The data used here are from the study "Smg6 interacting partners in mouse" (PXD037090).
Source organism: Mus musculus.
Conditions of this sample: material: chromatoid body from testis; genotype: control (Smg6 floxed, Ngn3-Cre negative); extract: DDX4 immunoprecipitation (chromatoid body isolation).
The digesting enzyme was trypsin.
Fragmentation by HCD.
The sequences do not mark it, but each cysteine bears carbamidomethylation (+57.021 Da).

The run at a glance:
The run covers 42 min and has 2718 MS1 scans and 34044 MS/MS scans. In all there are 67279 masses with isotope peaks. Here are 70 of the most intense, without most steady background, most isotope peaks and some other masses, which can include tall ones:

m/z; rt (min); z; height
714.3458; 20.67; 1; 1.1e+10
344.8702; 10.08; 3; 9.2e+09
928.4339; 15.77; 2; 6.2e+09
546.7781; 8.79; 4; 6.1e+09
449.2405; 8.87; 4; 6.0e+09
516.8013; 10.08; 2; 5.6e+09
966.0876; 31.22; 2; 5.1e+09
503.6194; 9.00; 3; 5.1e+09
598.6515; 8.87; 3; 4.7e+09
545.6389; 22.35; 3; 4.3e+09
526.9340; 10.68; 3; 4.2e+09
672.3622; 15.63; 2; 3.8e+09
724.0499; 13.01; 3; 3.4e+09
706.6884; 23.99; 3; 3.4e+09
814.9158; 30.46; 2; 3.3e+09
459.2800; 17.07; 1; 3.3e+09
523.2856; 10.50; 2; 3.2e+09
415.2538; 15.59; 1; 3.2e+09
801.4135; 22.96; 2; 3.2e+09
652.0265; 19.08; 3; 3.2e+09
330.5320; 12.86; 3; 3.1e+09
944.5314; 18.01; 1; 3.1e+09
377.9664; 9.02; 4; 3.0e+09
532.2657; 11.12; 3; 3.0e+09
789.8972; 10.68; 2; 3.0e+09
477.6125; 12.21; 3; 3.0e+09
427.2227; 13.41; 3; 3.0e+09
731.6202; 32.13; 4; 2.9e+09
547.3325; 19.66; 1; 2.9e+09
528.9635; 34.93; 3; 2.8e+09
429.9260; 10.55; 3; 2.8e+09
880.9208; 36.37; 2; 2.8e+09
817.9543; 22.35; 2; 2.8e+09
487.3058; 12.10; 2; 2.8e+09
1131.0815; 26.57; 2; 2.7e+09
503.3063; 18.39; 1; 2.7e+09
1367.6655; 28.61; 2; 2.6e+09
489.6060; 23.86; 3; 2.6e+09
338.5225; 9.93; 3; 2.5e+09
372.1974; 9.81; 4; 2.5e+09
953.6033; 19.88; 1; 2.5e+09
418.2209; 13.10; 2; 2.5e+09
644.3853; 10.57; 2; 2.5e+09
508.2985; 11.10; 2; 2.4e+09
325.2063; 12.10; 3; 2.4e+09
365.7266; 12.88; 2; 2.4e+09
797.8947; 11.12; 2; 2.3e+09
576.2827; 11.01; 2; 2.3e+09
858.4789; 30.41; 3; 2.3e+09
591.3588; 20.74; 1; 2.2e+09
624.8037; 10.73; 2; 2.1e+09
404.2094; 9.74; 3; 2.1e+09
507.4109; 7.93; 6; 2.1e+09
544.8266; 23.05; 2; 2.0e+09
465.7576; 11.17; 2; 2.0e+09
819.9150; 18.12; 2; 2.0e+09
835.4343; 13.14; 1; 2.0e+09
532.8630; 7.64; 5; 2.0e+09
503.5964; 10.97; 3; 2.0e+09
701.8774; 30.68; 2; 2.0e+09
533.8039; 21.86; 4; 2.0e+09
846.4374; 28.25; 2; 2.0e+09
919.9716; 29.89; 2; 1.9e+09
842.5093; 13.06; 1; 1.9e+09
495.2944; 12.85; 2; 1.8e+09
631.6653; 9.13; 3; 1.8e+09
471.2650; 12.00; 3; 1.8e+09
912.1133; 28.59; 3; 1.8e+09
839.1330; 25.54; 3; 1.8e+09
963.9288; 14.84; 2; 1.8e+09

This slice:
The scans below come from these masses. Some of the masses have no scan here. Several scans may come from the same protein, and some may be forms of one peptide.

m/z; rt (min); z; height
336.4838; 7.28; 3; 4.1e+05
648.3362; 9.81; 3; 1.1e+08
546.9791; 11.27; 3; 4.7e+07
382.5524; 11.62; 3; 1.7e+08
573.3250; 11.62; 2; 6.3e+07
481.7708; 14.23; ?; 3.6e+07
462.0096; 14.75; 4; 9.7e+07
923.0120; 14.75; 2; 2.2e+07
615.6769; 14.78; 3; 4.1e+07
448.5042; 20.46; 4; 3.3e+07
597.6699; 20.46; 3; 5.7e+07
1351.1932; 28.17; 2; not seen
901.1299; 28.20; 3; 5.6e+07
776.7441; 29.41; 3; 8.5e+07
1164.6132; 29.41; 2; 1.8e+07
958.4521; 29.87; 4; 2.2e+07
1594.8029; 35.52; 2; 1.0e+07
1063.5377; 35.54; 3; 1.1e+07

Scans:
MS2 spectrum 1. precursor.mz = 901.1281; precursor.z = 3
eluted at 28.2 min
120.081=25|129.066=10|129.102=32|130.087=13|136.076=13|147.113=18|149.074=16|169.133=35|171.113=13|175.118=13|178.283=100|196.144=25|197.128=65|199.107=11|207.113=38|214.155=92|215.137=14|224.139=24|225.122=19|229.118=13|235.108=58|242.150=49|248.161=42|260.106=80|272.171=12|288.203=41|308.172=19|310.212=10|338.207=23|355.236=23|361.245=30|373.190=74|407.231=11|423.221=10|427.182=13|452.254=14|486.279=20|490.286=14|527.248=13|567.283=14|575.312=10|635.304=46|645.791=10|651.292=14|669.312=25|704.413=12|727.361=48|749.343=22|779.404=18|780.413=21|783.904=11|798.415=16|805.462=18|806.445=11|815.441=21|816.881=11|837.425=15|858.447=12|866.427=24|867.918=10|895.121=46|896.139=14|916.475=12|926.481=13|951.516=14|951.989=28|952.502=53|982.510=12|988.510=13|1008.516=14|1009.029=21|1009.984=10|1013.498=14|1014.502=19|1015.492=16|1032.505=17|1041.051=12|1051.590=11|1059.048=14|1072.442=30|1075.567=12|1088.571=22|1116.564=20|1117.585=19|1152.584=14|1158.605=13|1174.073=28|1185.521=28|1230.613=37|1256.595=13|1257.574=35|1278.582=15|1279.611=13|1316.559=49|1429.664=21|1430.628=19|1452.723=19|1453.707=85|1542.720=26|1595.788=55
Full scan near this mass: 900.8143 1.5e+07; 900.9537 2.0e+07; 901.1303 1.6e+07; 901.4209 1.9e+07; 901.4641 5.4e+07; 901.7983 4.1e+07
Likeliest peptide: QLLDDTIGIHPTCGEVFTTLEITK (99%)
Explained peaks:
120.081 immonium F
129.102 y1-H2O
130.087 y1-NH3
147.113 y1
214.155 a2
224.139 b2-H2O
225.122 b2-NH3
242.150 b2
248.161 y2
308.172 internal GIH
338.207 b3-NH3
355.236 b3
361.245 y3
452.254 b4-H2O
490.286 y4
567.283 b5-H2O
669.312 b6-NH3
704.413 y6
798.415 y14^2
805.462 y7
816.881 b15-H2O^2
858.447 y23^3
866.427 b16-H2O^2
895.121 p-H2O^3
951.516 b9-H2O
951.989 y17^2
952.502 b9-NH3
1008.516 y18^2
1051.590 y9
1059.048 y19^2
1088.571 b10-H2O
1116.564 y20^2
1174.073 y21^2
1230.613 y22^2
1595.788 y14
Likely co-fragmented peptide: MQLIMLCYNPDFEK, 2+, precursor 901.42. Ions: b2 260.106, b3 373.190, y3 423.221, y5 635.304, y6 749.343, y8 1072.442, y9 1185.521, y10 1316.559, y12 1542.720

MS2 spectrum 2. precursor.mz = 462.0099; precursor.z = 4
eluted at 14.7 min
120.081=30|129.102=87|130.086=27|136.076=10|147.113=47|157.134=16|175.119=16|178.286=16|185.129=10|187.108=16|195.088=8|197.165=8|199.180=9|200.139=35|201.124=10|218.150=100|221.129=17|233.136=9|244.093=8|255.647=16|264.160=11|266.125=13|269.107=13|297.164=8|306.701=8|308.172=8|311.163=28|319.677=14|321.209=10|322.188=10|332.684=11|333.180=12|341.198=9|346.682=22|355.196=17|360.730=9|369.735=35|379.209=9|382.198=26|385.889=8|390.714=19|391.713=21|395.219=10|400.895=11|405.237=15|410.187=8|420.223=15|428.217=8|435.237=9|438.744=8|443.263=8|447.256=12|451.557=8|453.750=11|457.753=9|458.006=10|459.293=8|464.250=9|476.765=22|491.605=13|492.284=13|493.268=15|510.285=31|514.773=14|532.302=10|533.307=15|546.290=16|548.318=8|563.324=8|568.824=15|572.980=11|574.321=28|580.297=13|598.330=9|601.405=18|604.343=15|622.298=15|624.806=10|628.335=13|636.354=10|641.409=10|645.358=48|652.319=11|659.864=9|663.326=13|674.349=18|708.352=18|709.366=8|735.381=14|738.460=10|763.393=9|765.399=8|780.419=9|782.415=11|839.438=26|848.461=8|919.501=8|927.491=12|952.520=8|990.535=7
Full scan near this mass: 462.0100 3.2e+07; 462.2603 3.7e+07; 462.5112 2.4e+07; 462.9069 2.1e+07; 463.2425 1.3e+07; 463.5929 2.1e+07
Likeliest peptide: KLMHQAALLGHALQDAK (99%)
Explained peaks:
129.102 y1-H2O
130.086 y1-NH3
147.113 y1
157.134 internal AL-CO
185.129 internal AL
195.088 internal GH
200.139 y2-H2O
201.124 y2-NH3
218.150 y2
244.093 internal QD
255.647 b4^2
266.125 internal HQ
269.107 internal MH
308.172 internal LGH
311.163 b5-NH3^2
319.677 b5^2
322.188 internal HAL
333.180 y3
346.682 b6-NH3^2
355.196 b6^2
379.209 internal LGHA
382.198 b7-NH3^2
390.714 b7^2
391.713 y7^2
400.895 b11^3
420.223 y8^2
428.217 internal ALQD
438.744 b8-NH3^2
447.256 b8^2
457.753 p-NH3^4
458.006 p-NH3^4 M+1
476.765 y9^2
491.605 y14^3
510.285 b4
533.307 y10^2
568.824 y11^2
572.980 y16^3
574.321 y5
604.343 y12^2
628.335 y6-NH3
636.354 b12^2
645.358 y6
659.864 y13-NH3^2
763.393 b7-NH3
780.419 b7
782.415 y7
839.438 y8
952.520 y9

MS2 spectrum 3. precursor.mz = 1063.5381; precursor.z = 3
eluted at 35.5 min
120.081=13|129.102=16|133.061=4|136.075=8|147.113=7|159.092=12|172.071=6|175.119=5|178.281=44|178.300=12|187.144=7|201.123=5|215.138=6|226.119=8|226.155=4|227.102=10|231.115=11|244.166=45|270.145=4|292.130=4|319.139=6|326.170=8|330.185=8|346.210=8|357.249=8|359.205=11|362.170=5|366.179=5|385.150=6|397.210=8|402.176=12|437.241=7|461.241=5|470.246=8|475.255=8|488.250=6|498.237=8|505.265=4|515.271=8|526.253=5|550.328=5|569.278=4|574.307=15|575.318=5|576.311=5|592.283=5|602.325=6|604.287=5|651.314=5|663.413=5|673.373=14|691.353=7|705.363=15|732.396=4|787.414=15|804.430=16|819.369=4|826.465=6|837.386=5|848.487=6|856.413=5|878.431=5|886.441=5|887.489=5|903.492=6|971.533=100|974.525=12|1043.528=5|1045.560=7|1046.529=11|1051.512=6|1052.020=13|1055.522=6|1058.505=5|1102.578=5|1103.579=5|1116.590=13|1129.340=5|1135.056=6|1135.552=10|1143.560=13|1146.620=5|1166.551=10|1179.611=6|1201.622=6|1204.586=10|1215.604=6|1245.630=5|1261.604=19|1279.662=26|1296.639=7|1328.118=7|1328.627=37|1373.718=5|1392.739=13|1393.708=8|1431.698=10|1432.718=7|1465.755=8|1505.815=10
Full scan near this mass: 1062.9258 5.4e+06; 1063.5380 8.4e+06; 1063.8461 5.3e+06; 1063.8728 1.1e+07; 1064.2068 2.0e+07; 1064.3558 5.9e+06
Likeliest peptide: VMVLDFVVPSPQGTTWGLGGTCVNVGCIPK (99%)
Explained peaks:
120.081 immonium F
129.102 y1-H2O
147.113 y1
159.092 immonium W
226.155 y2-H2O
231.115 b2
244.166 y2
330.185 b3
346.210 internal FVV
357.249 y3
362.170 internal DFV
461.241 internal DFVV
475.255 internal VLDF
574.307 y5
673.373 y6
705.363 b6
787.414 y7
804.430 b7
903.492 b8
1046.529 y9
1051.512 y20^2
1052.020 y20^2 M+1
1135.056 y22-NH3^2
1135.552 y22-NH3^2 M+1
1143.560 y22^2
1204.586 y11
1261.604 y12
1431.698 y14

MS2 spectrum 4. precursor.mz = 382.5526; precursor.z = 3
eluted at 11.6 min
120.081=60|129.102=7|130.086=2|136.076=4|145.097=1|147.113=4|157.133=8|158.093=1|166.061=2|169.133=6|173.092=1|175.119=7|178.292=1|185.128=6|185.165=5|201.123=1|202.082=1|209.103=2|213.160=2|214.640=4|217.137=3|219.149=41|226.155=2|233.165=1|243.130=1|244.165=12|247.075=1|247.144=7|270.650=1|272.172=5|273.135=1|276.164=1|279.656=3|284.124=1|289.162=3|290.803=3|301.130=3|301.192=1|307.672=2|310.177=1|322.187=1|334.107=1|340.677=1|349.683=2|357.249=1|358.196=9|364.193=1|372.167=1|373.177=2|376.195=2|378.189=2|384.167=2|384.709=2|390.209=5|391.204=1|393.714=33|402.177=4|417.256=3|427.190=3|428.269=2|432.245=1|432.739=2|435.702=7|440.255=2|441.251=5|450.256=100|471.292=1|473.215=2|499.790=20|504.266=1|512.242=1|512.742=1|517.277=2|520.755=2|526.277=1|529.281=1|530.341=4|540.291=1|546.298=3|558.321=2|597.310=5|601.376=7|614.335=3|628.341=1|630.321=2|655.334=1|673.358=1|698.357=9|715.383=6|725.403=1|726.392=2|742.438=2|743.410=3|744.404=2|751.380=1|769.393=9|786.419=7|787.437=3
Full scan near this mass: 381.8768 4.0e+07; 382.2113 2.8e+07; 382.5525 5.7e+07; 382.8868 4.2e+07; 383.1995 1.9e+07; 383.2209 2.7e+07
Likeliest peptide: FVIATGERPR (99%)
Explained peaks:
120.081 immonium F
145.097 internal AT-CO
157.133 internal IA-CO
158.093 y1-NH3
173.092 internal AT
175.119 y1
185.128 internal IA
185.165 internal VI-CO
213.160 internal VI
214.640 y3^2
219.149 a2
247.144 b2
270.650 y4-NH3^2
272.172 y2
307.672 y5^2
349.683 y6-NH3^2
358.196 y6^2
384.709 y7-H2O^2
393.714 y7^2
428.269 y3
441.251 y8-H2O^2
450.256 y8^2
499.790 y9^2
540.291 y4-NH3
597.310 y5-NH3
614.335 y5
698.357 y6-NH3
715.383 y6
769.393 y7-NH3
786.419 y7

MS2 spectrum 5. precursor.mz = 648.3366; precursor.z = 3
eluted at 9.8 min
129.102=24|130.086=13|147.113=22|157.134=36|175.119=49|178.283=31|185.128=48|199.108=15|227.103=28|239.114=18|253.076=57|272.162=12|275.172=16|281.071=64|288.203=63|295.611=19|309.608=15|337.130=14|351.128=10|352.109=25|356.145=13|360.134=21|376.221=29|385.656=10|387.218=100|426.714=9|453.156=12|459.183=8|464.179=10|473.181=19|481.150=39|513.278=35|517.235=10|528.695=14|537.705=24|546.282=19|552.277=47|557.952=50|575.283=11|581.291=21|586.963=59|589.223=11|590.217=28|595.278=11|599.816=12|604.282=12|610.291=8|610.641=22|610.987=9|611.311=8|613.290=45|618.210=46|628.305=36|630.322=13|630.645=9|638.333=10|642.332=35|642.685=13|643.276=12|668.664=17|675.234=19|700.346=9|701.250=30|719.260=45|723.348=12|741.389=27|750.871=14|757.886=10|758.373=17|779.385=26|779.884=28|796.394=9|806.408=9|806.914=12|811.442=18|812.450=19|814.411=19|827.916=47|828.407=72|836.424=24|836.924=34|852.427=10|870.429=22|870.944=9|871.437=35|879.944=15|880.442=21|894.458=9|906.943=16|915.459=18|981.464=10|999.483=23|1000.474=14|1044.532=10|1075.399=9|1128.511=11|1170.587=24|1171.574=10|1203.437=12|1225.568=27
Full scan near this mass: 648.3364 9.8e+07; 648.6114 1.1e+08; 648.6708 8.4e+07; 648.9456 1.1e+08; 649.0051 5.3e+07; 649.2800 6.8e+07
Likeliest peptide: LASPGTSRPSSEAREELR (90%)
Explained peaks:
157.134 a2
175.119 y1
185.128 b2
272.162 b3
288.203 y2
387.218 y6^2
546.282 y4
557.952 y15^3
586.963 y16^3
610.641 y17^3
628.305 internal PSSEAR
642.332 p-H2O^3
700.346 y12-NH3^2
750.871 y13-NH3^2
779.385 y14-NH3^2
779.884 y14-NH3^2 M+1
827.916 y15-NH3^2
828.407 b16^2
836.424 y15^2
836.924 y15^2 M+1
870.944 y16-H2O^2
871.437 y16-NH3^2
879.944 y16^2
880.442 y16^2 M+1
906.943 y17-NH3^2
915.459 y17^2
1170.587 b12

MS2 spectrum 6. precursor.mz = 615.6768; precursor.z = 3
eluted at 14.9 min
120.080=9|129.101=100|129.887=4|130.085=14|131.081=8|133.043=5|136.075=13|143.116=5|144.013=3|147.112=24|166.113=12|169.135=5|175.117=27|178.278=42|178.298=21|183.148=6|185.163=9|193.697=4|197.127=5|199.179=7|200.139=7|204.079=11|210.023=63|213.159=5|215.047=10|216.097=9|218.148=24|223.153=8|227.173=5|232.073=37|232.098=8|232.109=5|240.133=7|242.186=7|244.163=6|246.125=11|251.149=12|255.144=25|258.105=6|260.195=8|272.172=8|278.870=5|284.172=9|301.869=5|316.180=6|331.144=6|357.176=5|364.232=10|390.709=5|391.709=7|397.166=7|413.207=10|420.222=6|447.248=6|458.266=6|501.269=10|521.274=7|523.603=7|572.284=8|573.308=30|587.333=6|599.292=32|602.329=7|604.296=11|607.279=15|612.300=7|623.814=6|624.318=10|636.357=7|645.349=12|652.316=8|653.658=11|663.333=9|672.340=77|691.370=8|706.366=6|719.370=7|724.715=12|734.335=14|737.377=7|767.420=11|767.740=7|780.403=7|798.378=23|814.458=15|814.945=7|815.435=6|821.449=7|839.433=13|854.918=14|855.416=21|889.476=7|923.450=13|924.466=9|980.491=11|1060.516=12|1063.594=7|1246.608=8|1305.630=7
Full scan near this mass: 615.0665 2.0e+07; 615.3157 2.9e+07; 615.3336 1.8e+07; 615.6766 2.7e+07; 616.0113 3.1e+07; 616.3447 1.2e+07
Same neutral mass as scan 2, at another charge and at about the same time. Shared peaks include that scan's b8^2, b12^2, y1, y2, y6, y7^2, y8 and y8^2.
Likeliest peptide: KLMHQAALLGHALQDAK (90%)
Explained peaks:
129.101 y1-H2O
130.085 y1-NH3
147.112 y1
200.139 y2-H2O
218.148 y2
242.186 b2
390.709 b7^2
391.709 y7^2
420.222 y8^2
447.248 b8^2
636.357 b12^2
645.349 y6
691.370 b6-H2O
780.403 b7
839.433 y8
1063.594 b10

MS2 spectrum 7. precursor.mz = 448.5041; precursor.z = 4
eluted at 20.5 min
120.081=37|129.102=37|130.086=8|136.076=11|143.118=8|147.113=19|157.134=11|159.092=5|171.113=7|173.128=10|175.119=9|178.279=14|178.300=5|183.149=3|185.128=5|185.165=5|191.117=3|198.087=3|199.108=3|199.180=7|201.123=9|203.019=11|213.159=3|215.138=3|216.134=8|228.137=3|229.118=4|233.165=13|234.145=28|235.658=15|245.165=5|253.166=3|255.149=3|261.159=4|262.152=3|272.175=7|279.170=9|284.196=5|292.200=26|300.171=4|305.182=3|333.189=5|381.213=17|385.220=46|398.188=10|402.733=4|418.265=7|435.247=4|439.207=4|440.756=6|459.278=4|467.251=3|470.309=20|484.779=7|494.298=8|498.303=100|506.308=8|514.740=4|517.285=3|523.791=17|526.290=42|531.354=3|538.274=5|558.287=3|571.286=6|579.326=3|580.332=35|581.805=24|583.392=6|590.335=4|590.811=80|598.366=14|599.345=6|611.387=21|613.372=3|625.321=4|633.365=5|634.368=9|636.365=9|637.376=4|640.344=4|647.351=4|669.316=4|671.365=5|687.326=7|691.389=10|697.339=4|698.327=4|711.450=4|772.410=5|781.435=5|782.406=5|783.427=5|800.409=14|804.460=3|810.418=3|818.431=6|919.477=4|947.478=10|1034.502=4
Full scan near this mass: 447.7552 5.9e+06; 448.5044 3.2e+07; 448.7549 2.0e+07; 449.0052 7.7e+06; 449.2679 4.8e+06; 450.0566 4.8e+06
Likeliest peptide: LRDLIEGNRVMIFSK (99%)
Explained peaks:
120.081 immonium F
129.102 y1-H2O
130.086 y1-NH3
147.113 y1
201.123 internal DL-CO
216.134 y2-H2O
229.118 internal DL
233.165 internal IF-CO
234.145 y2
253.166 b2-NH3
261.159 internal IF
381.213 y3
385.220 b3
440.756 y7^2
470.309 a4
494.298 y4
498.303 b4
517.285 y9-H2O^2
526.290 y9^2
581.805 y10-H2O^2
583.392 a5
590.811 y10^2
611.387 b5
640.344 b11-H2O^2
647.351 y11^2

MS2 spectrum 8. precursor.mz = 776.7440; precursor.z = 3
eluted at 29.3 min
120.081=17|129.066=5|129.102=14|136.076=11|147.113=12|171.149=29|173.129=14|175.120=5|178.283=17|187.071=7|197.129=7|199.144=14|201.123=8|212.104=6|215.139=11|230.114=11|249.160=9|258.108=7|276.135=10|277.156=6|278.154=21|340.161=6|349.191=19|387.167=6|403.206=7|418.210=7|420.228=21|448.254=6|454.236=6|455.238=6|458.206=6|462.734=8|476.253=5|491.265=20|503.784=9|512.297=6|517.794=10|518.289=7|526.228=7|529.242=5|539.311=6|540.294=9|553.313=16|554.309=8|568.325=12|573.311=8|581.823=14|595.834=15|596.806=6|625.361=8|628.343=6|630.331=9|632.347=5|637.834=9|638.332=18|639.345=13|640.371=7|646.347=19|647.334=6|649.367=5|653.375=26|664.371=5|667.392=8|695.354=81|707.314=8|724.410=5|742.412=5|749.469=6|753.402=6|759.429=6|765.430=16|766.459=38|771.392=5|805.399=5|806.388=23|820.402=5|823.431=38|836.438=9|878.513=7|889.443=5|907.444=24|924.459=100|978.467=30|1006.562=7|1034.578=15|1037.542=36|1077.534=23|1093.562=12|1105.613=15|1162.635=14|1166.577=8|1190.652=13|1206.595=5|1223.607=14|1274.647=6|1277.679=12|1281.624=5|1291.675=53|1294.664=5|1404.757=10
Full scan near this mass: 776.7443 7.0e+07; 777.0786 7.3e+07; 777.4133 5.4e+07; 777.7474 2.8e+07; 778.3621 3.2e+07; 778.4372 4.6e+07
Likeliest peptide: VVGFHLLGPNAGEITQGFAAAMK (99%)
Explained peaks:
120.081 immonium F
129.066 internal AG
129.102 y1-H2O
147.113 y1
171.149 a2
187.071 internal GE
197.129 internal IT-H2O
199.144 b2
212.104 internal PN
215.139 internal IT
230.114 internal TQ
258.108 internal AGE
276.135 internal GFA
278.154 y2
340.161 internal GPNA
349.191 y3
403.206 y4-NH3
420.228 y4
455.238 internal GFHL
462.734 y9^2
491.265 y5
512.297 a5
517.794 b10^2
540.294 b5
553.313 b11^2
573.311 b12-NH3^2
581.823 b12^2
637.834 b13-NH3^2
638.332 y6
646.347 b13^2
653.375 b6
695.354 y7
753.402 b15^2
766.459 b7
806.388 y8-NH3
907.444 y9-NH3
924.459 y9
1034.578 b10
1037.542 y10
1105.613 b11
1162.635 b12
1166.577 y11
1206.595 y12-NH3
1223.607 y12
1274.647 b13-NH3
1291.675 b13
1404.757 b14

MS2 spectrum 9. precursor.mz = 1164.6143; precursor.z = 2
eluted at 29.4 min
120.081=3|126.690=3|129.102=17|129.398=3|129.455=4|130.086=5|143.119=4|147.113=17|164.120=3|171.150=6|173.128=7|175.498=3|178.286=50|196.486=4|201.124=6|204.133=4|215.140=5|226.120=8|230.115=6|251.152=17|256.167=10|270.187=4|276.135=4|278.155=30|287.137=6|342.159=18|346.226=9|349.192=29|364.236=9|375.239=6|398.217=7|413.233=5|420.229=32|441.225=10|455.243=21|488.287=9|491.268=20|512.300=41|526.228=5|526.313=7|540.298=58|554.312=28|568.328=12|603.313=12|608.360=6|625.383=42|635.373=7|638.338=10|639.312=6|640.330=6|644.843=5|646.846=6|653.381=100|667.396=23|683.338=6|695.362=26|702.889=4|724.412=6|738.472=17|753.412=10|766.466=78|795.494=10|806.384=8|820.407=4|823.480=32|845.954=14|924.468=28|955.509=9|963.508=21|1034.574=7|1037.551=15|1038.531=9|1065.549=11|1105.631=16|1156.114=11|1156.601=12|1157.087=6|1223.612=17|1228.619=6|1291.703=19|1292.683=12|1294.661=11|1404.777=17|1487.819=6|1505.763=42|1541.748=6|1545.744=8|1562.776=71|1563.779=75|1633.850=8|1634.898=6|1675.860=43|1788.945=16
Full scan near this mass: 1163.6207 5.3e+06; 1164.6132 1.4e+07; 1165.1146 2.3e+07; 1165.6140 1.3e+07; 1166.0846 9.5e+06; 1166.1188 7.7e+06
The same neutral mass as scan 8, at another charge and at about the same time. Shared peaks include scan 8's y3, y4, y5, y6, y7, y9, y10 and y12.
Likeliest peptide: VVGFHLLGPNAGEITQGFAAAMK (99%)
Explained peaks:
120.081 immonium F
129.102 y1-H2O
130.086 y1-NH3
147.113 y1
171.150 a2
215.140 internal IT
230.115 internal TQ
251.152 internal HL
256.167 b3
276.135 internal GFA
278.155 y2
287.137 internal TQG
342.159 internal GFH
349.192 y3
364.236 internal HLL
420.229 y4
441.225 internal VGFH
455.243 internal GFHL
491.268 y5
512.300 a5
540.298 b5
603.313 y12-H2O^2
625.383 a6
635.373 b6-H2O
638.338 y6
639.312 y13-NH3^2
653.381 b6
695.362 y7
702.889 b14^2
738.472 a7
753.412 b15^2
766.466 b7
795.494 a8
806.384 y8-NH3
823.480 b8
845.954 b17^2
924.468 y9
963.508 y19^2
1034.574 b10
1037.551 y10
1065.549 y21^2
1105.631 b11
1156.114 p-NH3^2
1223.612 y12
1291.703 b13
1294.661 y13
1404.777 b14
1487.819 b15-H2O
1505.763 y15
1545.744 y16-NH3
1562.776 y16
1563.779 y16 M+1
1633.850 b16
1675.860 y17
1788.945 y18

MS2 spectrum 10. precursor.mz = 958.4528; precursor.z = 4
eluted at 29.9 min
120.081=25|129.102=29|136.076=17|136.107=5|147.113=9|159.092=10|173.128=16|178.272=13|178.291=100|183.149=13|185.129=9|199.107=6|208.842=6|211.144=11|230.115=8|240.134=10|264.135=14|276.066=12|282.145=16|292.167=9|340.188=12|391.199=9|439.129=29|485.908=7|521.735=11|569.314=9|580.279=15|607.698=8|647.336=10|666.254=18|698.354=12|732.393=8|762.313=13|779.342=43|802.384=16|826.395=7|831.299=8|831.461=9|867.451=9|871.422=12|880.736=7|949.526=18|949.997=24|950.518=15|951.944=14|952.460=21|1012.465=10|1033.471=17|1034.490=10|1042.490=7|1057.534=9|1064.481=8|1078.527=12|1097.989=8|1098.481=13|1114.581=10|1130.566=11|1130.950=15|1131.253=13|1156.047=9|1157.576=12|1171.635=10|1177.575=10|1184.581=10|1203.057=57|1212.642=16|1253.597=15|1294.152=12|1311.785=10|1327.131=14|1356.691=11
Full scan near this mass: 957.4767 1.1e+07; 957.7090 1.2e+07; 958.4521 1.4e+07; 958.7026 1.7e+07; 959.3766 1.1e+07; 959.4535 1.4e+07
Likeliest peptide: CDYINIPTTVFTPLEYGCCGLSEEKAIEMYKK at M+1 (90%)
Explained peaks:
120.081 immonium F
129.102 y1-H2O
136.076 immonium Y
147.113 y1
276.066 b2
340.188 internal PLE
391.199 internal YIN
439.129 b3
569.314 y4
666.254 b5
698.354 y5
762.313 b6-NH3
779.342 b6
802.384 y20^3
951.944 y16^2
1033.471 y17^2
1097.989 y18^2
1177.575 b10
1203.057 y20^2
1253.597 y21^2
1327.131 y22^2

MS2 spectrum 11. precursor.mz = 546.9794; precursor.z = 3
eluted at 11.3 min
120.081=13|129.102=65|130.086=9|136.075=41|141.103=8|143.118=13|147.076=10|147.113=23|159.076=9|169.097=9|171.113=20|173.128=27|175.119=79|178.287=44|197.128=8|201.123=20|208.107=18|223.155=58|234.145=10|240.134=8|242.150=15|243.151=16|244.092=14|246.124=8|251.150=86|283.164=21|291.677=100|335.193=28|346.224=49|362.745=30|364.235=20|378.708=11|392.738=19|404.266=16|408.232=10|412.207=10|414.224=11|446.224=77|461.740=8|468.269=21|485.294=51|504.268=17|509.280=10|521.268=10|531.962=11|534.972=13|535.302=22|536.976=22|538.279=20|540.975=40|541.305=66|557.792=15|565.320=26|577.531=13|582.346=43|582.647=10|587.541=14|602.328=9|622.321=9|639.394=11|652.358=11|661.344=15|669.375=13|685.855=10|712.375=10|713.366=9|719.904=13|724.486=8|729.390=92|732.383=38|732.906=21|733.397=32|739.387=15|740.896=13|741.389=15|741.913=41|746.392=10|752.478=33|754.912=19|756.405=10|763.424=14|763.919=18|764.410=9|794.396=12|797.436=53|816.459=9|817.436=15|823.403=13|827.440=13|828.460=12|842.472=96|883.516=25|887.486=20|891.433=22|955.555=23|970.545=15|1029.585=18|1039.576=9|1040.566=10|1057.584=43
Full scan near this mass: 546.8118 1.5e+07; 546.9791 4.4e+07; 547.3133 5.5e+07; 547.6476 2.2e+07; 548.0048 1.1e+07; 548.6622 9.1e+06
Likeliest peptide: LGAVR[Dimethyl]GGLMSSPPGRR (85%) / something unlisted (15%)
Explained peaks:
143.118 a2
171.113 b2
175.119 y1
242.150 b3
243.151 y4^2
283.164 y5-NH3^2
291.677 y5^2
335.193 y6^2
378.708 y7^2
408.232 internal PPGR
468.269 y4-NH3
485.294 y4
509.280 y15^3
540.975 p-H2O^3
541.305 p-NH3^3
557.792 y11^2
565.320 y5-NH3
582.346 y5
639.394 b7
652.358 y6-NH3
669.375 y6
724.486 a8
732.906 b15^2
739.387 y7-NH3
752.478 b8
754.912 y15-NH3^2
756.405 y7
763.424 y15^2
763.919 y15^2 M+1
883.516 b9
970.545 b10
1029.585 a11
1039.576 b11-H2O
1057.584 b11

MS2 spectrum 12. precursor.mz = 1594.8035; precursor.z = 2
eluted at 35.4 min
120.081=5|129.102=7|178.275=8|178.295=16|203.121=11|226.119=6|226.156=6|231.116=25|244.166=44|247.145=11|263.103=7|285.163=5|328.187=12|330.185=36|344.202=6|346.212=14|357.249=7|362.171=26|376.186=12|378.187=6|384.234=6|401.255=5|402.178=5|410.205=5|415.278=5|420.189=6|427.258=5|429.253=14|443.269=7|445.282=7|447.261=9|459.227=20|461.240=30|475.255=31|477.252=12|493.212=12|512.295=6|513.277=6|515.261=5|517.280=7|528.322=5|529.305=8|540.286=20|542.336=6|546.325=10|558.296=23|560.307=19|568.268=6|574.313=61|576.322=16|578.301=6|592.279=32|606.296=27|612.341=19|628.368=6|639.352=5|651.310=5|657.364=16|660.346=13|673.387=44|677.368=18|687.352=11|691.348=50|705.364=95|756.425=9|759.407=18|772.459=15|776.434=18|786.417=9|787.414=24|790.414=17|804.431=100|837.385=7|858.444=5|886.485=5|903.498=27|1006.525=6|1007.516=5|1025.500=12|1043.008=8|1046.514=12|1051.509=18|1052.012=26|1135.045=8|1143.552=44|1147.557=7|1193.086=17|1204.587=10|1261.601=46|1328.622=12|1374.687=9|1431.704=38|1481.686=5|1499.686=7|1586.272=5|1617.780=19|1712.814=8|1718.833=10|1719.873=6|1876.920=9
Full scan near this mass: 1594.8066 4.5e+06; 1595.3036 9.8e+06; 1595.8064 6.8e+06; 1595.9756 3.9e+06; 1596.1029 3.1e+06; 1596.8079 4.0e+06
The same neutral mass as scan 3, in a different charge state and at about the same time. The peaks in common include scan 3's y3, y7, y9, y11, y12, y14, y20^2 and y22^2.
Likeliest peptide: VMVLDFVVPSPQGTTWGLGGTCVNVGCIPK (99%)
Explained peaks:
120.081 immonium F
129.102 y1-H2O
203.121 a2
226.119 internal PQ
226.156 y2-H2O
231.116 b2
244.166 y2
247.145 internal FV
263.103 internal DF
328.187 internal VLD
330.185 b3
344.202 internal MVL
346.212 internal FVV
357.249 y3
362.171 internal DFV
376.186 internal LDF
410.205 internal PSPQ
443.269 b4
459.227 internal MVLD
461.240 internal DFVV
475.255 internal VLDF
517.280 y4
540.286 b5-H2O
558.296 b5
568.268 internal PSPQGT
677.368 a6
687.352 b6-H2O
705.364 b6
776.434 a7
786.417 b7-H2O
787.414 y7
804.431 b7
886.485 y8
903.498 b8
1043.008 y20-NH3^2
1046.514 y9
1051.509 y20^2
1052.012 y20^2 M+1
1135.045 y22-NH3^2
1143.552 y22^2
1147.557 y10
1193.086 y23^2
1204.587 y11
1261.601 y12
1374.687 y13
1431.704 y14
1586.272 p-NH3^2
1617.780 y15
1718.833 y16
1876.920 y18

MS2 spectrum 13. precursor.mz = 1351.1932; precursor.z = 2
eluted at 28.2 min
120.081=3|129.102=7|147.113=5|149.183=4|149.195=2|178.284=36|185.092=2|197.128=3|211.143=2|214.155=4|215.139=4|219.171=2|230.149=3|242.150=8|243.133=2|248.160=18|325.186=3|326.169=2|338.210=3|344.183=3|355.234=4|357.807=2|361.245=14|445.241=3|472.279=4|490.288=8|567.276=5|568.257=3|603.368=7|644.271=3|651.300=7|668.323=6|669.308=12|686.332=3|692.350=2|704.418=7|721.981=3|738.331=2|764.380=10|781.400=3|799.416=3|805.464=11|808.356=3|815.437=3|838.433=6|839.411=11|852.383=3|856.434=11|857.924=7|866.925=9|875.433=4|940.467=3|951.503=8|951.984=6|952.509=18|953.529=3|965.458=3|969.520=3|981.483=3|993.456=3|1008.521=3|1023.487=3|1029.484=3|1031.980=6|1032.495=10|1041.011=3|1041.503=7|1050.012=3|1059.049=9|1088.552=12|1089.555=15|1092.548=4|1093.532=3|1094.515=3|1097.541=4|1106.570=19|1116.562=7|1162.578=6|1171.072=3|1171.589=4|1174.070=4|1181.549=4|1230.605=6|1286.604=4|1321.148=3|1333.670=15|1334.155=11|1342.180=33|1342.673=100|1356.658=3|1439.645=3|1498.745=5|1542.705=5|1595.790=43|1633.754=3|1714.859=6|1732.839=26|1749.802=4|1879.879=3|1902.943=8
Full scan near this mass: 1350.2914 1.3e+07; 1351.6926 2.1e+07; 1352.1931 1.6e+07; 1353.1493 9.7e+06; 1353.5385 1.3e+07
Same neutral mass as scan 1, at another charge and at about the same time. The peaks in common include that scan's y7, y14, y17^2, y18^2, y19^2, y20^2, y21^2 and y22^2.
Likeliest peptide: QLLDDTIGIHPTCGEVFTTLEITK (99%)
Explained peaks:
120.081 immonium F
129.102 y1-H2O
147.113 y1
197.128 internal TI-H2O
214.155 a2
215.139 internal TI
230.149 y2-H2O
242.150 b2
243.133 internal LE
248.160 y2
326.169 internal TLE-H2O
338.210 b3-NH3
344.183 internal TLE
355.234 b3
361.245 y3
472.279 y4-H2O
490.288 y4
567.276 b5-H2O
568.257 b5-NH3
603.368 y5
644.271 internal PTCGEV
668.323 b6-H2O
669.308 b6-NH3
686.332 b6
704.418 y6
781.400 b7-H2O
799.416 b7
805.464 y7
838.433 b8-H2O
839.411 b8-NH3
856.434 b8
857.924 y15-H2O^2
866.925 y15^2
875.433 b16^2
951.503 b9-H2O
951.984 y17^2
952.509 b9-NH3
969.520 b9
1008.521 y18^2
1041.011 b19-H2O^2
1041.503 b19-NH3^2
1050.012 b19^2
1059.049 y19^2
1089.555 b10-NH3
1097.541 b20-H2O^2
1106.570 b10
1116.562 y20^2
1162.578 b21-NH3^2
1171.072 b21^2
1174.070 y21^2
1230.605 y22^2
1342.180 p-H2O^2
1342.673 p-NH3^2
1498.745 y13
1595.790 y14
1633.754 b15-NH3
1714.859 y15-H2O
1732.839 y15
1879.879 b17-NH3
1902.943 y17

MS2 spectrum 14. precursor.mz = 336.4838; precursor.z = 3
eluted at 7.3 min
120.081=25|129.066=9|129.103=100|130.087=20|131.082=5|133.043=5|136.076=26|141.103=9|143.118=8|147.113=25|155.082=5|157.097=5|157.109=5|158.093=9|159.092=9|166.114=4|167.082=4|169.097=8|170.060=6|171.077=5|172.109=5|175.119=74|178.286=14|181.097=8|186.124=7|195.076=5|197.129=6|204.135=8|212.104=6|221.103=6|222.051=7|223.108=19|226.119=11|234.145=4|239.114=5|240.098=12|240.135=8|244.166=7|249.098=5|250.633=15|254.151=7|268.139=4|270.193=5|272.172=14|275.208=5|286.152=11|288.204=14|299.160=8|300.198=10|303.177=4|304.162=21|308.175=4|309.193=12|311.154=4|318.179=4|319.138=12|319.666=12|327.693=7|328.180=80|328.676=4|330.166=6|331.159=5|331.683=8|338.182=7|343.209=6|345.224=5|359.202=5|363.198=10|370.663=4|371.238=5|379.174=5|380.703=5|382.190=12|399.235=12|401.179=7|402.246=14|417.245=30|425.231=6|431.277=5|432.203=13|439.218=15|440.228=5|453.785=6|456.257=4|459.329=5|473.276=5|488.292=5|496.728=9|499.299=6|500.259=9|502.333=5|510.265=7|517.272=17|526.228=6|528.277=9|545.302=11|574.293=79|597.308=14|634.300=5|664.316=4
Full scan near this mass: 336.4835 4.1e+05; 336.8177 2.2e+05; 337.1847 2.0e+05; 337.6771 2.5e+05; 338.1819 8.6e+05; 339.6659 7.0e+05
Likeliest peptide: SYCPHSTR (98%)
Explained peaks:
133.043 immonium C(cam)
136.076 immonium Y
157.109 y1-H2O
158.093 y1-NH3
175.119 y1
223.108 a2
250.633 y4^2
299.160 y5^2
363.198 y3
370.663 y6-NH3^2
379.174 y6^2
500.259 y4
597.308 y5

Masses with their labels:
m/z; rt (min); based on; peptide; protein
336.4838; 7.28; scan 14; SYCPHSTR; Txnrd3
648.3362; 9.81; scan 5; LASPGTSRPSSEAREELR; Txnrd3
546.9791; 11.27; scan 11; LGAVR[Dimethyl]GGLMSSPPGRR; Txnrd3
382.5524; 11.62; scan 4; FVIATGERPR; Txnrd3
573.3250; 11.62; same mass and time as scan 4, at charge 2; FVIATGERPR; Txnrd3
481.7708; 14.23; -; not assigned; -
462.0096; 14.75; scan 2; KLMHQAALLGHALQDAK; Txnrd3
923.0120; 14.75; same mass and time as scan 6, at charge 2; KLMHQAALLGHALQDAK; Txnrd3
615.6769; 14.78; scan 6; KLMHQAALLGHALQDAK; Txnrd3
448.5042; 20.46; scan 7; LRDLIEGNRVMIFSK; Txnrd3
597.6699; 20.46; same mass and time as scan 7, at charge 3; LRDLIEGNRVMIFSK; Txnrd3
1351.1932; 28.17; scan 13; QLLDDTIGIHPTCGEVFTTLEITK; Txnrd3
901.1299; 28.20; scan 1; QLLDDTIGIHPTCGEVFTTLEITK; Txnrd3
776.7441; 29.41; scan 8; VVGFHLLGPNAGEITQGFAAAMK; Txnrd3
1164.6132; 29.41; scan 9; VVGFHLLGPNAGEITQGFAAAMK; Txnrd3
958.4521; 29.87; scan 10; CDYINIPTTVFTPLEYGCCGLSEEKAIEMYKK at M+1; Txnrd3
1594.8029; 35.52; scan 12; VMVLDFVVPSPQGTTWGLGGTCVNVGCIPK; Txnrd3
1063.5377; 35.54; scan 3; VMVLDFVVPSPQGTTWGLGGTCVNVGCIPK; Txnrd3

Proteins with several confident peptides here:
- Scans 1, 2, 3, 4, 5, 6, 7, 8, 9, 10, 11, 12, 13 and 14: 10 peptides of Thioredoxin reductase 3 (Txnrd3, Q99MD6). These scans cover residues 30-45, 48-65, 68-90, 191-237, 310-319, 518-549, 588-610 and 616-639 of its 652 residues.